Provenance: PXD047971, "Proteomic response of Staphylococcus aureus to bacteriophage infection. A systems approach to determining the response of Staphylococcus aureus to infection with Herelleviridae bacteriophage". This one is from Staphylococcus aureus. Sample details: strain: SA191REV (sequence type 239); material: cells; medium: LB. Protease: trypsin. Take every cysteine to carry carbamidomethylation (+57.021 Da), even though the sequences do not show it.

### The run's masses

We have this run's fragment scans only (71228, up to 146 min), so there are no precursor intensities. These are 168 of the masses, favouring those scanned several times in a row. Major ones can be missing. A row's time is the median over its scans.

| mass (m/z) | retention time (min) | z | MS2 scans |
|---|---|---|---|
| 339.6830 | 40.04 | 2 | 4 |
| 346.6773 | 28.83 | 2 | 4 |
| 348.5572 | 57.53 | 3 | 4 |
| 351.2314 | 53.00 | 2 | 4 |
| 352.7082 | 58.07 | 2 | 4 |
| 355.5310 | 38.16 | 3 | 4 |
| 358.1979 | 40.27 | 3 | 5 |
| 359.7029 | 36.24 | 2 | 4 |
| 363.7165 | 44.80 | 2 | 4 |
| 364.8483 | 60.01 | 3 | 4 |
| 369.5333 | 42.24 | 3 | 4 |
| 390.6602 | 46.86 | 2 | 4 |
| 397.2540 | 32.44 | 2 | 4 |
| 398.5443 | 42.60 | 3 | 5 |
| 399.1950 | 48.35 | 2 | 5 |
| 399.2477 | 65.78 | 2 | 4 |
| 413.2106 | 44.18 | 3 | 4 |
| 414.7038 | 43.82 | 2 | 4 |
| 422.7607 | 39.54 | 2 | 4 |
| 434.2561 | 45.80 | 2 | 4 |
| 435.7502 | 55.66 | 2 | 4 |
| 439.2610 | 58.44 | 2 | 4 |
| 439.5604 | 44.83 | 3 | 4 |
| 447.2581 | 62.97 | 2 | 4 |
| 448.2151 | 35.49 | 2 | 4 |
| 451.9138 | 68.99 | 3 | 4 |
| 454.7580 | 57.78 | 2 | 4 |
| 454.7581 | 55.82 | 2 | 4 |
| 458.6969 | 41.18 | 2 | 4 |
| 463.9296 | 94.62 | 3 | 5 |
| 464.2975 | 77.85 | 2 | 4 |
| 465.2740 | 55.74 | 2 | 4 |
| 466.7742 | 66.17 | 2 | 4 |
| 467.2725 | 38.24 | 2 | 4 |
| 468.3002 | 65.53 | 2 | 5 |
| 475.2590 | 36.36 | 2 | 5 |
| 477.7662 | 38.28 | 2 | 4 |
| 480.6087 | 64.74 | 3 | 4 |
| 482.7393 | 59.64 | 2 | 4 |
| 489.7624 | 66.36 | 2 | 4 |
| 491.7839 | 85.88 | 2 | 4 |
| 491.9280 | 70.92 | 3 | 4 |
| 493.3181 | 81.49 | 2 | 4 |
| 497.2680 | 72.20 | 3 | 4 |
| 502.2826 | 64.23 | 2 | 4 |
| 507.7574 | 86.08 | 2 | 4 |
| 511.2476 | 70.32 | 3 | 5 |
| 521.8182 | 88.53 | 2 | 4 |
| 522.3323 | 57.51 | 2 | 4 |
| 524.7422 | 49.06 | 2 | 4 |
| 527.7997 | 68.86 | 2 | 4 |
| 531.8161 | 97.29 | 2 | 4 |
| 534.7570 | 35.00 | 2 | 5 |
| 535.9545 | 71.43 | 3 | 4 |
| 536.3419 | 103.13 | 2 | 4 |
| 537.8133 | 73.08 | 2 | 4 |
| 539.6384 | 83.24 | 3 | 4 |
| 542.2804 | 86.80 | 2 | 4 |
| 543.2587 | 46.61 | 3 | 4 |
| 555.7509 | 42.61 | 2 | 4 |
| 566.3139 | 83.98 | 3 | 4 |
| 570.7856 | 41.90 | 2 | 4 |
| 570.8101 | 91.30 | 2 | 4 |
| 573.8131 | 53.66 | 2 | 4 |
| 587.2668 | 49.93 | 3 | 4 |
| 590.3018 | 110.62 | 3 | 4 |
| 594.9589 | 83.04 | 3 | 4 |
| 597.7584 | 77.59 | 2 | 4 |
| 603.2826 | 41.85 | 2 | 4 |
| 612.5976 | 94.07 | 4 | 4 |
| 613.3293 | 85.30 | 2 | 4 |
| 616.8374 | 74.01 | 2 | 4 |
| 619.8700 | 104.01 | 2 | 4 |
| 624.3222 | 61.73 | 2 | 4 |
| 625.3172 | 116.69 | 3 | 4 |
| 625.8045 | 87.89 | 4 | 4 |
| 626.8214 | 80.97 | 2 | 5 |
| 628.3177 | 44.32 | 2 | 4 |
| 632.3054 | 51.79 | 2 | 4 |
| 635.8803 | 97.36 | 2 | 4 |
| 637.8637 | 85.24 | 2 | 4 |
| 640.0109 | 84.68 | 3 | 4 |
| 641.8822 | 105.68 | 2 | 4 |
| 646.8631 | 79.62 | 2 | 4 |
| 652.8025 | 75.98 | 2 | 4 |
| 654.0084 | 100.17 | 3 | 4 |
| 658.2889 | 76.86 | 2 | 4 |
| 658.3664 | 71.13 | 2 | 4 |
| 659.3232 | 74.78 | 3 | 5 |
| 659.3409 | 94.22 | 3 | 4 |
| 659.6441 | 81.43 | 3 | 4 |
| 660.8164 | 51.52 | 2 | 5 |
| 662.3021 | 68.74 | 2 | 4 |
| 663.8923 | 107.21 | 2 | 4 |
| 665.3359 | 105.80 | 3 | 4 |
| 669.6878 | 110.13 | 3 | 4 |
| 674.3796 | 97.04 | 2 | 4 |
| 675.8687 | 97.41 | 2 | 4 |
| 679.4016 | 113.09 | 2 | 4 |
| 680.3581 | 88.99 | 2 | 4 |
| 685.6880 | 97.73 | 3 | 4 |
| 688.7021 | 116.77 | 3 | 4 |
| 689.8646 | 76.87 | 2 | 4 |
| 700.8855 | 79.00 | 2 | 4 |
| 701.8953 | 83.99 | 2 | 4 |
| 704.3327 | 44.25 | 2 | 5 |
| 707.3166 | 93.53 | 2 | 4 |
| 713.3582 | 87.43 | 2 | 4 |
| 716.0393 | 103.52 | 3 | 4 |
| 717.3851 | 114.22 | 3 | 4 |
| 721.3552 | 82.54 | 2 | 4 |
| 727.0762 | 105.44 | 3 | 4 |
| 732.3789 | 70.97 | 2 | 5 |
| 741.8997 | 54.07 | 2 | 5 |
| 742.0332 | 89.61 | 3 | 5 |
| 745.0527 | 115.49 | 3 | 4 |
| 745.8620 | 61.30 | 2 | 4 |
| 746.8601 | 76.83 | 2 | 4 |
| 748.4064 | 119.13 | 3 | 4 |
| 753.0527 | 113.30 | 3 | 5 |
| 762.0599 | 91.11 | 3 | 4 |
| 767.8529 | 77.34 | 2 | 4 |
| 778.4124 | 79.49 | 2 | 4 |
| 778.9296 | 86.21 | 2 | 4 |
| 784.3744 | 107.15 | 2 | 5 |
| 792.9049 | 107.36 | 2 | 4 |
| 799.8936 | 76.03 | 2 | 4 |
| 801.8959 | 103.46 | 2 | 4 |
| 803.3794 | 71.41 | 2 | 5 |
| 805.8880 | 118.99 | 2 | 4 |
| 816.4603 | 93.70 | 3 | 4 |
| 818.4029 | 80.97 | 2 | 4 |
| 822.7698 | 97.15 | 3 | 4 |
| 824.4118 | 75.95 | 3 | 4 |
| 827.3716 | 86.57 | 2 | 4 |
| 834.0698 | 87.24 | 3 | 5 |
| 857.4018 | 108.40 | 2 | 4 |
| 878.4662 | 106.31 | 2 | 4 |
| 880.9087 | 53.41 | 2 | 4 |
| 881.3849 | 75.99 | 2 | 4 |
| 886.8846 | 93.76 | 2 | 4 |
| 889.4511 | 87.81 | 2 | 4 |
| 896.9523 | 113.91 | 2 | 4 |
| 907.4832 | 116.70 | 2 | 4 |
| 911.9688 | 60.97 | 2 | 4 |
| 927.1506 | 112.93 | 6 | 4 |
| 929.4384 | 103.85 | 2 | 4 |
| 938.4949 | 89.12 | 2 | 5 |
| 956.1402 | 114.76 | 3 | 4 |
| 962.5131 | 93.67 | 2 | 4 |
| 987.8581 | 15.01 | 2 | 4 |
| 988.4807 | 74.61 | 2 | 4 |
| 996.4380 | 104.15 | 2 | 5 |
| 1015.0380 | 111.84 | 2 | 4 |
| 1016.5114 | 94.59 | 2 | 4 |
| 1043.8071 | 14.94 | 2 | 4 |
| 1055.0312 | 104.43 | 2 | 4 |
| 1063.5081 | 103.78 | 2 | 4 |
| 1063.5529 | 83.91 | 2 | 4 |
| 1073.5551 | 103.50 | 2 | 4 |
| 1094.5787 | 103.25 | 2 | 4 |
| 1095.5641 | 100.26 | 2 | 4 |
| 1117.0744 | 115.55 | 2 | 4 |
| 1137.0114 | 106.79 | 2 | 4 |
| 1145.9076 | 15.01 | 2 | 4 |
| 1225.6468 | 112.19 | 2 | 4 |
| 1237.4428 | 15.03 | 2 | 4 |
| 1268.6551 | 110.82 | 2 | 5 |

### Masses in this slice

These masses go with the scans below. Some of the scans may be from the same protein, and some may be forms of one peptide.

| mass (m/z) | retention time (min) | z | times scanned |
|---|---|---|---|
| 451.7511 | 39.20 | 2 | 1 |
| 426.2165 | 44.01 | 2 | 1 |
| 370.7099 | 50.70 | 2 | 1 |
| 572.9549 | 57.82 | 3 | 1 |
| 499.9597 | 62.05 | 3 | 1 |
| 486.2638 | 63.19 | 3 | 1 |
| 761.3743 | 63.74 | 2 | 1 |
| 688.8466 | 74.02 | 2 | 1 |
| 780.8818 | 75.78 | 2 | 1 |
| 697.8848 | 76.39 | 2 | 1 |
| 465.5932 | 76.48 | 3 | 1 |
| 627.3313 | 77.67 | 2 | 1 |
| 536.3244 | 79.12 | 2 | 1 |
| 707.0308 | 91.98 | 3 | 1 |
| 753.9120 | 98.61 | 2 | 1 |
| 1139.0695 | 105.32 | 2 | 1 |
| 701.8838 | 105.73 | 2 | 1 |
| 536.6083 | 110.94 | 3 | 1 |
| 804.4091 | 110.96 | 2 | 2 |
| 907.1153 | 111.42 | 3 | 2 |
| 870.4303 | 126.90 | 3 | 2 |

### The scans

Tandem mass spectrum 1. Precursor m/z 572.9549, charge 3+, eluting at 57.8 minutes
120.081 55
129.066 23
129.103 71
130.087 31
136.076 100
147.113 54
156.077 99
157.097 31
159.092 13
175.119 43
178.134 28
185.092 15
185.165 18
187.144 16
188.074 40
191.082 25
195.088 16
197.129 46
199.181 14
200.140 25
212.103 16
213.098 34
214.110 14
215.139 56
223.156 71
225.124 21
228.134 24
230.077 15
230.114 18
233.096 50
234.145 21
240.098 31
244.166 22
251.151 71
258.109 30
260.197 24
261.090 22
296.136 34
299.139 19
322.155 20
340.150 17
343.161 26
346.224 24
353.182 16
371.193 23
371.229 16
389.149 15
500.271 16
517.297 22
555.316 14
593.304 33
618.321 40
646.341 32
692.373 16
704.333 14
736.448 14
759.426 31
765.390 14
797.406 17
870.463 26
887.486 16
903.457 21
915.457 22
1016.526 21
Suggested sequence: HLLNDVPSHTINYGH (moderate)
Protein: tRNA modification GTPase MnmE (mnmE, Q931E1), if the peptide is right
Identified fragments: immonium Y = 136.076, y1 = 156.077, a2 = 223.156, b2 = 251.151, y2 = 213.098, b5 = 593.304, internal-LND = 343.161, b3-H2O = 346.224, b6 = 692.373, y2-H2O = 195.088, y6 = 704.333

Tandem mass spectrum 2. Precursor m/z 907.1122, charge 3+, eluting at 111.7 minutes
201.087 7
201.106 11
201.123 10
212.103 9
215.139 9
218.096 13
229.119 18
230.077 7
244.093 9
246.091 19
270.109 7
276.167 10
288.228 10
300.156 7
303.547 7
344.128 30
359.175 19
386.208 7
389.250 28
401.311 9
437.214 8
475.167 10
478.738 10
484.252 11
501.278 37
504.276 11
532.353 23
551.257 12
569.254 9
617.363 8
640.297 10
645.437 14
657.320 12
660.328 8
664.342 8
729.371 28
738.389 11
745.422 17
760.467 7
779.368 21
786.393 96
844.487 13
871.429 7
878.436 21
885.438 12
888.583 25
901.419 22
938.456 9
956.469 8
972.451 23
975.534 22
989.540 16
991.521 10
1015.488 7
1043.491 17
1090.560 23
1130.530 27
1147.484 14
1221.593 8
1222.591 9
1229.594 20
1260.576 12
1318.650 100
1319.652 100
Suggested sequence: QTIQDAIDAAESGVPMDMVQIDLTR via the M+2 peak (very high)
Protein: tRNA modification GTPase MnmE (mnmE, Q931E1)
Identified fragments: y11 13C = 1319.652, y11 = 1318.650, internal-PMD = 344.128, y3 = 389.250, y9 = 1090.560, y8 = 975.534, internal-MVQ = 359.175, y6 = 745.422, y7 = 844.487, b8 = 885.438, b6 = 657.320, y4 = 504.276, internal-PMDM = 475.167, b6-NH3 = 640.297, y2 = 276.167, y10 13C = 1222.591, b9-H2O = 938.456, b2-H2O = 212.103, b5-NH3 = 569.254, b9 = 956.469, y5 = 617.363, y10 = 1221.593, internal-DAI = 300.156

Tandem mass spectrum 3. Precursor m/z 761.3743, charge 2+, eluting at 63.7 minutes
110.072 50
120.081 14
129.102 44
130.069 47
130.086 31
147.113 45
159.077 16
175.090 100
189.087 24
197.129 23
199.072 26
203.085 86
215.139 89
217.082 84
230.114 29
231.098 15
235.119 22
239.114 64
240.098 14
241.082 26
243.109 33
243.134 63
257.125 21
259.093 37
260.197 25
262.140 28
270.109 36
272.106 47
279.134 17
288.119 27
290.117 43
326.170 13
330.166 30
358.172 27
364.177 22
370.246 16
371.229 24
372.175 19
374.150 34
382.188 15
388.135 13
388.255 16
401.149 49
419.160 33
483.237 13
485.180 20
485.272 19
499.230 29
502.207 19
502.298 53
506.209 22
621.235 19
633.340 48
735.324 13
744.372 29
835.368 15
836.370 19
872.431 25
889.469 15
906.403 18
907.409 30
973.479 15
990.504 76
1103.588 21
Suggested sequence: MASEITQQMNQIK (very high)
Protein: Histidine protein kinase SaeS (saeS, Q99VR8)
Identified fragments: a2 = 175.090, b2 = 203.085, y8 = 990.504, y4 = 502.298, b4-H2O = 401.149, y5 = 633.340, b3-H2O = 272.106, y1 = 147.113, y1-H2O = 129.102, b3 = 290.117, internal-ASE-H2O = 270.109, internal-QMN = 374.150, b4 = 419.160, y1-NH3 = 130.086, internal-SEI = 330.166, y6-NH3 = 744.372, internal-ASE = 288.119, internal-TQQ = 358.172, y7-NH3 = 872.431, y2 = 260.197, y3-NH3 = 371.229, y9 = 1103.588, internal-QQMN = 502.207, y4-NH3 = 485.272, y3-H2O = 370.246, y3 = 388.255, y8-NH3 = 973.479

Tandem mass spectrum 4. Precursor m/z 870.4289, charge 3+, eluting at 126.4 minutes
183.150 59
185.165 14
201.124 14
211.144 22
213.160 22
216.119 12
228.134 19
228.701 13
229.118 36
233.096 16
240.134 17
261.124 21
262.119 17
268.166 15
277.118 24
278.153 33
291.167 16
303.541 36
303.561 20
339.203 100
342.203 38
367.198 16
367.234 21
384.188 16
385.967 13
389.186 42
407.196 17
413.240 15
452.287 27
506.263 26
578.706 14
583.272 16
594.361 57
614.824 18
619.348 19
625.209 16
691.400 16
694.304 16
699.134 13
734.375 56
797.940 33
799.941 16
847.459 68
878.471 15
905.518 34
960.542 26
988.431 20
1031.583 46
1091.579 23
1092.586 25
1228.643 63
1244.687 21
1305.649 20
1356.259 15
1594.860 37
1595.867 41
Suggested sequence: unassigned

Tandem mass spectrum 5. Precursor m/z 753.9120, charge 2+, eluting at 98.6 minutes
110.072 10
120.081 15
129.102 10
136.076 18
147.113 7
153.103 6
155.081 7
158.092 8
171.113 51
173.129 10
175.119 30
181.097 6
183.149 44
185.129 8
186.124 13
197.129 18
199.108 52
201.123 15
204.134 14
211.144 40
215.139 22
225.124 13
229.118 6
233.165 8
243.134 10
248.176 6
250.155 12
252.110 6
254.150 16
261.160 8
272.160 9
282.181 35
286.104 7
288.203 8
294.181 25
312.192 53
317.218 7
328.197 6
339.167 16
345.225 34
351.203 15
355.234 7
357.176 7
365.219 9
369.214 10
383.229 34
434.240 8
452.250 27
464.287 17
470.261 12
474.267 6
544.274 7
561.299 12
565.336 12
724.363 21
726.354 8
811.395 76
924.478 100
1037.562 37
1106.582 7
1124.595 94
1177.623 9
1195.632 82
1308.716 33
Suggested sequence: TPLASIISYSEGLR (very high)
Protein: Histidine protein kinase SaeS (saeS, Q99VR8)
Identified fragments: y8 = 924.478, y10 = 1124.595, y11 = 1195.632, y7 = 811.395, b3 = 312.192, b2 = 199.108, a2 = 171.113, internal-PL-CO = 183.149, internal-PL = 211.144, y9 = 1037.562, internal-PLA = 282.181, y3 = 345.225, b4 = 383.229, y12 = 1308.716, y1 = 175.119, b5-H2O = 452.250, b3-H2O = 294.181, y6 = 724.363, immonium Y = 136.076, internal-LAS-H2O = 254.150, internal-SI = 201.123, y5 = 561.299, b5 = 470.261, b6-H2O = 565.336, internal-SI-CO = 173.129, internal-PLAS = 369.214, internal-LAS = 272.160, y11-H2O = 1177.623, b4-H2O = 365.219, internal-LA = 185.129, y2 = 288.203, y1-NH3 = 158.092, y10-H2O = 1106.582, y5-NH3 = 544.274, a4 = 355.234, y4 = 474.267, y3-NH3 = 328.197, b2-H2O = 181.097

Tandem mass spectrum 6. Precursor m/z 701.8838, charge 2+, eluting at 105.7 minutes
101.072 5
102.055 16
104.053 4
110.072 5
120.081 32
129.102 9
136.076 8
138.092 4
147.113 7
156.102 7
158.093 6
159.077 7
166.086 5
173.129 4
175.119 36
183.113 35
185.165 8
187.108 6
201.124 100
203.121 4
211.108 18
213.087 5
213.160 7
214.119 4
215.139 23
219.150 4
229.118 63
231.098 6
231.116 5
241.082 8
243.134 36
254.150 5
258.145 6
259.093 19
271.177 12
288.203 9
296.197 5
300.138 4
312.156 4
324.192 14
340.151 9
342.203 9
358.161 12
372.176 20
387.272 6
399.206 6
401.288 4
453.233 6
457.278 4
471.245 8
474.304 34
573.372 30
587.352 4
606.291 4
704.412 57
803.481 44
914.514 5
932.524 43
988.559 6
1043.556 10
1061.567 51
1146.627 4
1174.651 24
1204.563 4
Suggested sequence: EVIEEVMVSVLR (very high)
Protein: a variant or close relative of tRNA modification GTPase MnmE (mnmE, Q931E1)
Identified fragments: a2 = 201.124, b2 = 229.118, y6 = 704.412, y9 = 1061.567, y7 = 803.481, y8 = 932.524, y1 = 175.119, internal-IE = 243.134, y4 = 474.304, y5 = 573.372, y10 = 1174.651, internal-IE-CO = 215.139, internal-IEE = 372.176, internal-EE = 259.093, b2-H2O = 211.108, a1 = 102.055, b3-H2O = 324.192, y2-NH3 = 271.177, internal-EEV = 358.161, y9-H2O = 1043.556, y2 = 288.203, internal-EEV-H2O = 340.151, b3 = 342.203, b4 = 471.245, internal-VI-CO = 185.165, internal-EE-H2O = 241.082, internal-VI = 213.160, internal-VS = 187.108, y3 = 387.272, internal-EE-CO = 231.098, y1-NH3 = 158.093, b4-H2O = 453.233, y8-H2O = 914.514, internal-VM = 231.116, internal-VM-CO = 203.121, immonium M = 104.053, y4-NH3 = 457.278

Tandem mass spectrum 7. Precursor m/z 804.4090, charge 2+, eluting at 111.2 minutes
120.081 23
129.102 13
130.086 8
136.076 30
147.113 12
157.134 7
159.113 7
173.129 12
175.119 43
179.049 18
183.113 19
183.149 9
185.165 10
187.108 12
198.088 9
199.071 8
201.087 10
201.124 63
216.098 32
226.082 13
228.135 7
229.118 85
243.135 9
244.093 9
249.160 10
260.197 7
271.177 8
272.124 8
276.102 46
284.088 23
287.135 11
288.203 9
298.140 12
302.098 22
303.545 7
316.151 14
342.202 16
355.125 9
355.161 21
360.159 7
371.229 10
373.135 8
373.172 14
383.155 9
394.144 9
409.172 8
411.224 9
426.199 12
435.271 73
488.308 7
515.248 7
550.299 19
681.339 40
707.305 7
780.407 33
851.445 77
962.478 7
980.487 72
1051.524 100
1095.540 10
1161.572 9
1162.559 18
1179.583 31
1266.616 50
Suggested sequence: IDLSQAEAVMDFIR (very high)
Protein: tRNA modification GTPase MnmE (mnmE, Q931E1)
Identified fragments: y9 = 1051.524, b2 = 229.118, y7 = 851.445, y3 = 435.271, y8 = 980.487, a2 = 201.124, y11 = 1266.616, y1 = 175.119, y5 = 681.339, y6 = 780.407, internal-SQ = 216.098, y10 = 1179.583, immonium F = 120.081, y4 = 550.299, y10-NH3 = 1162.559, b3 = 342.202, internal-DLS = 316.151, internal-DLS-H2O = 298.140, internal-SQA = 287.135, internal-AE = 201.087, internal-MDF = 394.144, y10-H2O = 1161.572, b4-H2O = 411.224, internal-SQ-H2O = 198.088, y2 = 288.203, internal-AEA = 272.124, y2-NH3 = 271.177, y8-H2O = 962.478

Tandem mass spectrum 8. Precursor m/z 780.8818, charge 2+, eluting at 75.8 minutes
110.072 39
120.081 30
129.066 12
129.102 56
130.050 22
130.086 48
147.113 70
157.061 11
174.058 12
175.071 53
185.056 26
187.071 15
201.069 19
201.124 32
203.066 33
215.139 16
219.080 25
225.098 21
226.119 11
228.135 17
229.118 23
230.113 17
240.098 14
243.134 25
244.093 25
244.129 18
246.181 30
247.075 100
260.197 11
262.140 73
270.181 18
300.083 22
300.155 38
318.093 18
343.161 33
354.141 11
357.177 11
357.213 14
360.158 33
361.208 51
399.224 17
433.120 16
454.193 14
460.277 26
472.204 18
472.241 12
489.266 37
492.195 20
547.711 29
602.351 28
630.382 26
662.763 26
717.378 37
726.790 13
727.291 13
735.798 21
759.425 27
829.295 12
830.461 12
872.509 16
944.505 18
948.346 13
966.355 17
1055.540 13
Suggested sequence: MDLEQNIDINEVK (very high)
Protein: tRNA modification GTPase MnmE (mnmE, Q931E1)
Identified fragments: b2 = 247.075, y1 = 147.113, y1-H2O = 129.102, y1-NH3 = 130.086, y6 = 717.378, y4 = 489.266, b3 = 360.158, internal-NID = 343.161, y2 = 246.181, y5 = 602.351, a2 = 219.080, internal-DINE = 472.204, y8 = 944.505, y3-H2O = 357.213, y9-NH3 = 1055.540, y7 = 830.461, y4-NH3 = 472.241, internal-INE = 357.177
Another precursor seems to contribute: DSDDATHSHQFTQIEGLVVDK (3+), giving b2 = 203.066, y2 = 262.140, b3 = 318.093, y3 = 361.208, b4 = 433.120, y4 = 460.277, y6 = 630.382, y7 = 759.425, b8 = 829.295, y8 = 872.509, b9 = 966.355

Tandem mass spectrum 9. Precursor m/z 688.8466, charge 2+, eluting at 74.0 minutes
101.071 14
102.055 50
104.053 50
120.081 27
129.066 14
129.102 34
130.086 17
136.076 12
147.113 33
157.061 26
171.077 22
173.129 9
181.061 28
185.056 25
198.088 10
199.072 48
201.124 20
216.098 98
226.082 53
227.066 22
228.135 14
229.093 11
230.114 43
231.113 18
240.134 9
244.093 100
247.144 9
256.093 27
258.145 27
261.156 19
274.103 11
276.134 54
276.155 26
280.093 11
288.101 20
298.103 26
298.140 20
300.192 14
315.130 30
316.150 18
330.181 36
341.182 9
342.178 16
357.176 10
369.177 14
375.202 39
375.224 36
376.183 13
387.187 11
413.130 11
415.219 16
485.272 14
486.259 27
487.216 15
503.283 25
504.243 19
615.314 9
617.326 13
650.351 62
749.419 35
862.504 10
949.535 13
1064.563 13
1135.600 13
Suggested sequence: SSMLNNLIQDNK (high)
Protein: tRNA modification GTPase MnmE (mnmE, Q931E1)
Identified fragments: immonium M = 104.053, y1-H2O = 129.102, y1 = 147.113, b2-H2O = 157.061, b3-H2O = 288.101, y4 = 504.243, y2 = 261.156, y1-NH3 = 130.086, y4-NH3 = 487.216, immonium Q = 101.071, y5 = 617.326, y3 = 376.183
Another precursor seems to contribute: NEADSLVFQVEK (2+), giving b2 = 244.093, y2 = 276.155, b3 = 315.130, y3 = 375.224, y4 = 503.283, y5 = 650.351, y6 = 749.419, y7 = 862.504, y8 = 949.535, y9 = 1064.563, y10 = 1135.600

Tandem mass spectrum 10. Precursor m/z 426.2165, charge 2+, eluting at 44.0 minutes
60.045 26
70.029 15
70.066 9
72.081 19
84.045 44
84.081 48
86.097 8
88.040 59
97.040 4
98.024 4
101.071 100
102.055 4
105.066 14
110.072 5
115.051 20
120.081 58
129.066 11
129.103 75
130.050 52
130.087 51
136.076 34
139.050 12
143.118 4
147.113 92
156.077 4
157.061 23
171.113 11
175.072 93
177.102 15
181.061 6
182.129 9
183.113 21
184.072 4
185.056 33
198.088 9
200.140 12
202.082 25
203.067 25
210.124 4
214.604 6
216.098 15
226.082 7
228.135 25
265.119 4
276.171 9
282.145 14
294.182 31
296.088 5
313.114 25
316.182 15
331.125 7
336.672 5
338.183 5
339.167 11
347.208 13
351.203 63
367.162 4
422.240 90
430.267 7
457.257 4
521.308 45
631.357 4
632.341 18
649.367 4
Suggested sequence: TNDVQFK (moderate)
Protein: Putative long chain fatty acid-CoA ligase VraA (mbtB_2, A0A380DP84), if the peptide is right
Identified fragments: immonium Q = 101.071, y1 = 147.113, y3 = 422.240, y1-H2O = 129.103, immonium D = 88.040, immonium F = 120.081, y1-NH3 = 130.087, immonium K-NH3 = 84.081, y4 = 521.308, immonium Q-NH3 = 84.045, y2 = 294.182, b3-H2O = 313.114, immonium V = 72.081, b2 = 216.098, y2-H2O = 276.171, b2-H2O = 198.088, b3 = 331.125

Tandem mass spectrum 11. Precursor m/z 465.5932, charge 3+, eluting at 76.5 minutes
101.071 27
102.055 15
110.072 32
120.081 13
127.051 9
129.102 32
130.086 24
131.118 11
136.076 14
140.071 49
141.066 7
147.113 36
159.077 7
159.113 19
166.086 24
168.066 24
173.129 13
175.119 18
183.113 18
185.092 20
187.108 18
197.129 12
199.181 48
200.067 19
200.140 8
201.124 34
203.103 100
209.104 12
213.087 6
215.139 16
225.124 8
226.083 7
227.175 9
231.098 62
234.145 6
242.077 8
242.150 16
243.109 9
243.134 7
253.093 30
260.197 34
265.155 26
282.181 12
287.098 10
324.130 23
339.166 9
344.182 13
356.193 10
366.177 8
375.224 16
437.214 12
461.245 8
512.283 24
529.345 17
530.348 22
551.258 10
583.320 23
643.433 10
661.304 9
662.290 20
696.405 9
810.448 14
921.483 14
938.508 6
Suggested sequence: TELIQNLAHDLK (very high)
Protein: Histidine protein kinase SaeS (saeS, Q99VR8)
Identified fragments: a2 = 203.103, b2 = 231.098, y1 = 147.113, y2 = 260.197, y1-H2O = 129.102, immonium H = 110.072, immonium Q = 101.071, y4 = 512.283, y1-NH3 = 130.086, y5 = 583.320, internal-AHD = 324.130, y3 = 375.224, immonium E = 102.055, y7 = 810.448, y8-NH3 = 921.483, b3 = 344.182, internal-LAHD = 437.214, internal-IQN = 356.193, y6 = 696.405, y8-NH3++ = 461.245, internal-HDL = 366.177, b2-H2O = 213.087, y8 = 938.508

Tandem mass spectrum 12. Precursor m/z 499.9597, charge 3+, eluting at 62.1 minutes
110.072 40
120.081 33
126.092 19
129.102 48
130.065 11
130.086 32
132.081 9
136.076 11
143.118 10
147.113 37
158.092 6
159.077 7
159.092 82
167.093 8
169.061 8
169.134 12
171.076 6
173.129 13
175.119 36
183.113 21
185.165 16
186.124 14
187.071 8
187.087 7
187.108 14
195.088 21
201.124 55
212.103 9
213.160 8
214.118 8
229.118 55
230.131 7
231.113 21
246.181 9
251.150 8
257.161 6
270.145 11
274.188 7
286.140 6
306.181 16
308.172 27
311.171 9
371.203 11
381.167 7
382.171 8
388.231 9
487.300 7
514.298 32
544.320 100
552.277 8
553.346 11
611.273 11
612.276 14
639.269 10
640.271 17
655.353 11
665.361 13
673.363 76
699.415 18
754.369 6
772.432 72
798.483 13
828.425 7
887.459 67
Suggested sequence: EGLSTVIVGKPNVGK (high)
Protein: tRNA modification GTPase MnmE (mnmE, Q931E1)
Identified fragments: y1-H2O = 129.102, y1 = 147.113, y1-NH3 = 130.086, y5 = 514.298, y7 = 699.415, y2-NH3 = 187.108, y2-H2O = 186.124, y8 = 798.483, b2 = 187.071, b2-H2O = 169.061, a2 = 159.077
Another precursor seems to contribute: IDVEGVNVR (2+), giving y1 = 175.119, b2 = 229.118, y2 = 274.188, y3 = 388.231, y4 = 487.300, y5 = 544.320, y6 = 673.363, y7 = 772.432, y8 = 887.459

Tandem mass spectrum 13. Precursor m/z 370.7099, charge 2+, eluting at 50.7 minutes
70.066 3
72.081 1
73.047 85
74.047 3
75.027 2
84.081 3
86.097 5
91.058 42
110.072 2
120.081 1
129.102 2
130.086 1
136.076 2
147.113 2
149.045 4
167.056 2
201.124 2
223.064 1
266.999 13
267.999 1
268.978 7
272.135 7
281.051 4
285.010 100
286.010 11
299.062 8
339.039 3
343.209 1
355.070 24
Suggested sequence: no peptide assigned

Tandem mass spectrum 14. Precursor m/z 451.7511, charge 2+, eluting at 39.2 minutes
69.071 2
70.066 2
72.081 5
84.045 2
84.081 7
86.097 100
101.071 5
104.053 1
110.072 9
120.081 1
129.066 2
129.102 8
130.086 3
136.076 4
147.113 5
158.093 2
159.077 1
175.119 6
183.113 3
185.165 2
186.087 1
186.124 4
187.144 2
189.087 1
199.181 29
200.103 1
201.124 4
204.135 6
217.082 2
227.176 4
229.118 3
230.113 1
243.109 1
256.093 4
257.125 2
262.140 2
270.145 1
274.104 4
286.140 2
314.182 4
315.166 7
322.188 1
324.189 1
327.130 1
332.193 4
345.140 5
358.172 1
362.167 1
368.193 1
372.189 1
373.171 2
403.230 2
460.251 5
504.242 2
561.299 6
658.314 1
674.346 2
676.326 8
Suggested sequence: LLDTGAQGK (very high)
Protein: tRNA modification GTPase MnmE (mnmE, Q931E1)
Identified fragments: immonium L/I = 86.097, a2 = 199.181, y1-H2O = 129.102, y7 = 676.326, y3-NH3 = 315.166, immonium K-NH3 = 84.081, y2 = 204.135, y6 = 561.299, internal-DTGA = 345.140, y1 = 147.113, y5 = 460.251, immonium Q = 101.071, y3 = 332.193, y3-H2O = 314.182, internal-DTG-H2O = 256.093, b2 = 227.176, internal-DTG = 274.104, internal-LD-CO = 201.124, y2-H2O = 186.124, y1-NH3 = 130.086, internal-LD = 229.118, y4 = 403.230, immonium Q-NH3 = 84.045, internal-GA = 129.066, internal-DT = 217.082, internal-GAQ = 257.125, internal-QG-CO = 158.093, internal-TGA = 230.113, y7-H2O = 658.314, b3-H2O = 324.189, internal-TGAQ = 358.172, internal-DT-CO = 189.087, internal-TG = 159.077, internal-AQ = 200.103, internal-QG = 186.087

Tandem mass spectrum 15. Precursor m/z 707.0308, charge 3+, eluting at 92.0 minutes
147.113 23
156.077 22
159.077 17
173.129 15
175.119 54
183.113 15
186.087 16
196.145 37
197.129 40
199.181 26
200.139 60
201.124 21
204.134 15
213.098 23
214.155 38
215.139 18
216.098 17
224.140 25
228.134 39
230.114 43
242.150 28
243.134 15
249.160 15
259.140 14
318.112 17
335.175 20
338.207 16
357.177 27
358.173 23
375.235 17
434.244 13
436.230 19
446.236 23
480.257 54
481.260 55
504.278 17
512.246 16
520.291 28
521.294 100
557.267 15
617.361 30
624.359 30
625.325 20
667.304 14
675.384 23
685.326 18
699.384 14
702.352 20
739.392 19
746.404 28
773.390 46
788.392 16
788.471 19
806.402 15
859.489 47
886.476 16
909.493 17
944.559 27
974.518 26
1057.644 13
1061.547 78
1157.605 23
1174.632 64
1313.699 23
Suggested sequence: TGGSGLGLYIANELAQQNNAK (high)
Protein: Histidine protein kinase SaeS (saeS, Q99VR8)
Identified fragments: y2-H2O = 200.139, y7 = 773.390, y4 = 446.236, y1 = 147.113, y2-NH3 = 201.124, b8-H2O = 625.325, y6 = 702.352, y6-NH3 = 685.326, b3 = 216.098, b2 = 159.077, b9-H2O = 788.392, y8 = 886.476, b7-H2O = 512.246, y5-NH3 = 557.267, b9 = 806.402
Another precursor seems to contribute: TQQIGVIGLAVMGK (2+), giving y2 = 204.134, b2 = 230.114, y3 = 335.175, b3 = 358.173, y4 = 434.244, y7 = 675.384, y8 = 788.471, y10 = 944.559, y11 = 1057.644

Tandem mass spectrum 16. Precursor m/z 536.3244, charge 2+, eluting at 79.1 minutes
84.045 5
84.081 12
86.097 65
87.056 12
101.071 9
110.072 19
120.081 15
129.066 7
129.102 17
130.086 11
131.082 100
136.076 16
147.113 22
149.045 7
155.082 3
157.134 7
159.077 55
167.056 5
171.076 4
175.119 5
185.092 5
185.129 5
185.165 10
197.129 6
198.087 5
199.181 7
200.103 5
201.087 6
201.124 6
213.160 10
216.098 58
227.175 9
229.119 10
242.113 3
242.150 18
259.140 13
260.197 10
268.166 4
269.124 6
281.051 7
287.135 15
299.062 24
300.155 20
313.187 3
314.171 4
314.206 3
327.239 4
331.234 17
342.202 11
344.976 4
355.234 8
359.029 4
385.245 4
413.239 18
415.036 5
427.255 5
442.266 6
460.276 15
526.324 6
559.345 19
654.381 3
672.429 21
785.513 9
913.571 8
Suggested sequence: SAGALLVEAIK (very high)
Protein: L-lactate permease (D7S40_05865, A0A641A8J5)
Identified fragments: a2 = 131.082, immonium L/I = 86.097, b3 = 216.098, b2 = 159.077, y1 = 147.113, y6 = 672.429, internal-VEA = 300.155, y5 = 559.345, internal-LVEA = 413.239, internal-GAL = 242.150, y1-H2O = 129.102, y3 = 331.234, b4 = 287.135, y4 = 460.276, a4 = 259.140, immonium K-NH3 = 84.081, y1-NH3 = 130.086, internal-LVE = 342.202, internal-LV = 213.160, internal-LV-CO = 185.165, y2 = 260.197, internal-VE = 229.119, y7 = 785.513, internal-AG-CO = 101.071, internal-LL = 227.175, y9 = 913.571, internal-GALL = 355.234, internal-AL-CO = 157.134, internal-AG = 129.066, internal-LL-CO = 199.181, b4-H2O = 269.124, internal-VE-CO = 201.124, y4-H2O = 442.266, internal-EA = 201.087, internal-AL = 185.129, b3-H2O = 198.087, immonium E-H2O = 84.045, internal-AGA = 200.103, internal-EAI = 314.171, y3-NH3 = 314.206, internal-AGAL = 313.187

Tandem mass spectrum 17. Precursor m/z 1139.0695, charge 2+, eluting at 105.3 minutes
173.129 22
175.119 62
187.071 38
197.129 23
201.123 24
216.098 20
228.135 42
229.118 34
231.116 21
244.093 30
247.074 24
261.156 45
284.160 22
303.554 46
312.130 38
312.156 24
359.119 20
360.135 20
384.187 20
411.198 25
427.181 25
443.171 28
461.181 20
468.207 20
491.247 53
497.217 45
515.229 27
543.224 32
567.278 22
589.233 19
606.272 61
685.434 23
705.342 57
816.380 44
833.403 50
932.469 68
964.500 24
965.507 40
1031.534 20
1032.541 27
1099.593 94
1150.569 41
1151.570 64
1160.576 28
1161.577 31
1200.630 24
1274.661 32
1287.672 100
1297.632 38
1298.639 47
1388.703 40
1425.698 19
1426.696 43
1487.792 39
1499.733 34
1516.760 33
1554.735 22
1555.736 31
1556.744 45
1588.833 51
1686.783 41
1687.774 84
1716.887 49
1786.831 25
Suggested sequence: MDLDTITSISTPMGEGAIGIVR (high)
Protein: tRNA modification GTPase MnmE (mnmE, Q931E1)
Identified fragments: y13 = 1287.672, y11 = 1099.593, y1 = 175.119, y16 = 1588.833, y15 = 1487.792, b2 = 247.074, y12 = 1200.630, y7 = 685.434

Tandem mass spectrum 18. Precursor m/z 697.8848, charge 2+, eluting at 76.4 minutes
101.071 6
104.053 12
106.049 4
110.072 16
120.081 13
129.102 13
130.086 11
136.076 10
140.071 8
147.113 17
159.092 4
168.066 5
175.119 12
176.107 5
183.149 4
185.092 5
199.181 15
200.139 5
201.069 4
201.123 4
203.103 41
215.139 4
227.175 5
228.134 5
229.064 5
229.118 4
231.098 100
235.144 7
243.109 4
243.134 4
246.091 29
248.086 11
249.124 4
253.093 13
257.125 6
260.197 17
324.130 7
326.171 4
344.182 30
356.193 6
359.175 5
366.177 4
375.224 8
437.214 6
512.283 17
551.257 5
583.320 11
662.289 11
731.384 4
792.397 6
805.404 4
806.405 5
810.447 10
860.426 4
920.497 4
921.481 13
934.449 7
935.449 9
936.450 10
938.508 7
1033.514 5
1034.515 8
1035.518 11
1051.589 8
Same neutral mass as scan 11, at another charge and at about the same time. The peaks in common include scan 11's b3, y1, y2, y3, y4, y5, y7 and y8.
Suggested sequence: TELIQNLAHDLK (very high)
Protein: Histidine protein kinase SaeS (saeS, Q99VR8)
Identified fragments: b2 = 231.098, a2 = 203.103, b3 = 344.182, y1 = 147.113, y2 = 260.197, y4 = 512.283, immonium H = 110.072, internal-LI-CO = 199.181, internal-HD = 253.093, y8-NH3 = 921.481, y1-H2O = 129.102, y5 = 583.320, y1-NH3 = 130.086, y7 = 810.447, y3 = 375.224, y9 = 1051.589, y8 = 938.508, internal-AHD = 324.130, internal-LAHD = 437.214, immonium Q = 101.071, internal-IQN = 356.193, internal-NL-CO = 200.139, internal-LI = 227.175, internal-NL = 228.134, internal-HDL = 366.177, y8-H2O = 920.497, internal-EL-CO = 215.139, b3-H2O = 326.171, internal-QN = 243.109, internal-DL = 229.118, internal-DL-CO = 201.123, internal-EL = 243.134

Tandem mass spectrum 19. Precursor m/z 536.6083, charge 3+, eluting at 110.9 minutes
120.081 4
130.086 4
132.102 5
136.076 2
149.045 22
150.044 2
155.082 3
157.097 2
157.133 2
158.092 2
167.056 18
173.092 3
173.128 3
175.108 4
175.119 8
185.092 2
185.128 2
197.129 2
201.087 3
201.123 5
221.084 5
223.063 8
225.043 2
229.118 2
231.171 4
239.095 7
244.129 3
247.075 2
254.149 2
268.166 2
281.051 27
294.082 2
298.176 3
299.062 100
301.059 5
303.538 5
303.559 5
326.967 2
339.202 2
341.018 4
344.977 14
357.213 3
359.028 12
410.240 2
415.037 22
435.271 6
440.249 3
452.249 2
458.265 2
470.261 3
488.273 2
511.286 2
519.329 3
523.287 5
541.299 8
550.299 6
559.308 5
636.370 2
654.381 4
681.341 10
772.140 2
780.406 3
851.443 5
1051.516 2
The same neutral mass as scan 7, at another charge and at about the same time. Recurring here: scan 7's b2, y1, y3, y4, y5, y6, y7 and y9.
Suggested sequence: IDLSQAEAVMDFIR (high)
Protein: tRNA modification GTPase MnmE (mnmE, Q931E1)
Identified fragments: y5 = 681.341, y1 = 175.119, y4 = 550.299, y3 = 435.271, a2 = 201.123, y7 = 851.443, immonium F = 120.081, y6 = 780.406, y9 = 1051.516, b2 = 229.118, y1-NH3 = 158.092

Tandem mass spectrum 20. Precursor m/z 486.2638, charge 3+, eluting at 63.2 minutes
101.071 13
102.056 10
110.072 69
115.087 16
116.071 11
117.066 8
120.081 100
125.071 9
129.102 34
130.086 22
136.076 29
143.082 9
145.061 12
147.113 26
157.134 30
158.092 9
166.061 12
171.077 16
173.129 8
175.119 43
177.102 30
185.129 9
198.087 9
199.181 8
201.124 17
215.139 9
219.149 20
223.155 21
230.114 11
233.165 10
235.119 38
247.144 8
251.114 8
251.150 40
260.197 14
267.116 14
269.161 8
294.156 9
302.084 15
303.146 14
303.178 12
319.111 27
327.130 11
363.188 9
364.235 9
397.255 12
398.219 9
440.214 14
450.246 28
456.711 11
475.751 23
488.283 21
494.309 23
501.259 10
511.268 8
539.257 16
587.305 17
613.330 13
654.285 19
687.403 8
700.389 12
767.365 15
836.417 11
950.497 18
Suggested sequence: QSELITQYPHLK (moderate)
Protein: Cupin (D7S40_10120, A0A641A6I0), if the peptide is right
Identified fragments: immonium H = 110.072, y1-H2O = 129.102, immonium Y = 136.076, y1 = 147.113, y4 = 494.309, y1-NH3 = 130.086, b4-H2O = 440.214, y2 = 260.197, a1 = 101.071, y3 = 397.255, b3-H2O = 327.130, immonium E = 102.056, b2-H2O = 198.087, internal-YPHL = 511.268

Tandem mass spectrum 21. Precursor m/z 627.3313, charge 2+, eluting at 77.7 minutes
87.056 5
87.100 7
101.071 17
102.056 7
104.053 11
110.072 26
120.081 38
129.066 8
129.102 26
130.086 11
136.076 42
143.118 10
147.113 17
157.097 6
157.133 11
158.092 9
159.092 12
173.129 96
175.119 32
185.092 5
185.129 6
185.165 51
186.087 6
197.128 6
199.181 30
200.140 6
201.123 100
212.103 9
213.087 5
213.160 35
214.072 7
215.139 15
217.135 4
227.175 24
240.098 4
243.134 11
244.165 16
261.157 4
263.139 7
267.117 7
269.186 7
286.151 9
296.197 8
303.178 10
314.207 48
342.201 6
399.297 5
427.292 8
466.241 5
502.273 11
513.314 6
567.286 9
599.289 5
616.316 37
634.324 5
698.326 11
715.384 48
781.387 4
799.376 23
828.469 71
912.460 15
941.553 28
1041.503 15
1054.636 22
Suggested sequence: VLELTMTYGAR (very high)
Protein: tRNA modification GTPase MnmE (mnmE, Q931E1)
Identified fragments: a2 = 185.165, a3 = 314.207, immonium Y = 136.076, b2 = 213.160, y1 = 175.119, y7 = 799.376, y9 = 1041.503, y8 = 912.460, y6 = 698.326, immonium M = 104.053, y3 = 303.178, y1-NH3 = 158.092, y5 = 567.286, y3-NH3 = 286.151, immonium E = 102.056, b3 = 342.201, y4 = 466.241
Another precursor seems to contribute: TVLILVNAQQR (2+), giving b2 = 201.123, b4 = 427.292, y4 = 502.273, y5 = 616.316, y6 = 715.384, y7 = 828.469, y8 = 941.553, y9 = 1054.636

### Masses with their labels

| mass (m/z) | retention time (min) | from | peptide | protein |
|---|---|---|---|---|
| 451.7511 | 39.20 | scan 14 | LLDTGAQGK | mnmE |
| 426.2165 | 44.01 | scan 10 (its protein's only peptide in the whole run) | TNDVQFK (uncertain) | Putative long chain fatty acid-CoA ligase VraA (A0A380DP84), if the peptide is right (rests on one peptide) |
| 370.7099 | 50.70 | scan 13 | no label | - |
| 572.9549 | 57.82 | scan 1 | HLLNDVPSHTINYGH (uncertain) | mnmE, if the peptide is right |
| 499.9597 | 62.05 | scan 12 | EGLSTVIVGKPNVGK | mnmE |
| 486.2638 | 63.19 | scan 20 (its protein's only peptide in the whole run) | QSELITQYPHLK (uncertain) | Cupin (A0A641A6I0), if the peptide is right (rests on one peptide) |
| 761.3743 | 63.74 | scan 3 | MASEITQQMNQIK | saeS |
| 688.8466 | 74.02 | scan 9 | SSMLNNLIQDNK | mnmE |
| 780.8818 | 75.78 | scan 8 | MDLEQNIDINEVK | mnmE |
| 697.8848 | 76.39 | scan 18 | TELIQNLAHDLK | saeS |
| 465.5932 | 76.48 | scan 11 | TELIQNLAHDLK | saeS |
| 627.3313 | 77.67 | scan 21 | VLELTMTYGAR | mnmE |
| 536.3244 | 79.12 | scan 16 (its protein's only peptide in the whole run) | SAGALLVEAIK | L-lactate permease (A0A641A8J5) (rests on one peptide) |
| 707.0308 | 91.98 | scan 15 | TGGSGLGLYIANELAQQNNAK | saeS |
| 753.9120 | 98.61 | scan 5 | TPLASIISYSEGLR | saeS |
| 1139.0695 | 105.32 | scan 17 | MDLDTITSISTPMGEGAIGIVR | mnmE |
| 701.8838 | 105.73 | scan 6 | EVIEEVMVSVLR | a variant or close relative of mnmE |
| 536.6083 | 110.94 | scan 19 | IDLSQAEAVMDFIR | mnmE |
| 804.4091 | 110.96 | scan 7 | IDLSQAEAVMDFIR | mnmE |
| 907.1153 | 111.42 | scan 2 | QTIQDAIDAAESGVPMDMVQIDLTR via the M+2 peak | mnmE |
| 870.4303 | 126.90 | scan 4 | no label | - |

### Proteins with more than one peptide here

- Scans 2, 6, 7, 8, 9, 12, 14, 17, 19 and 21: 9 peptides of tRNA modification GTPase MnmE (mnmE, Q931E1) or of its close relatives. Scan 1 may belong here too.
- Scans 3, 5, 11, 15 and 18: 4 peptides of Histidine protein kinase SaeS (saeS, Q99VR8). These scans cover residues 105-117, 124-149 and 307-327 of its 351 residues.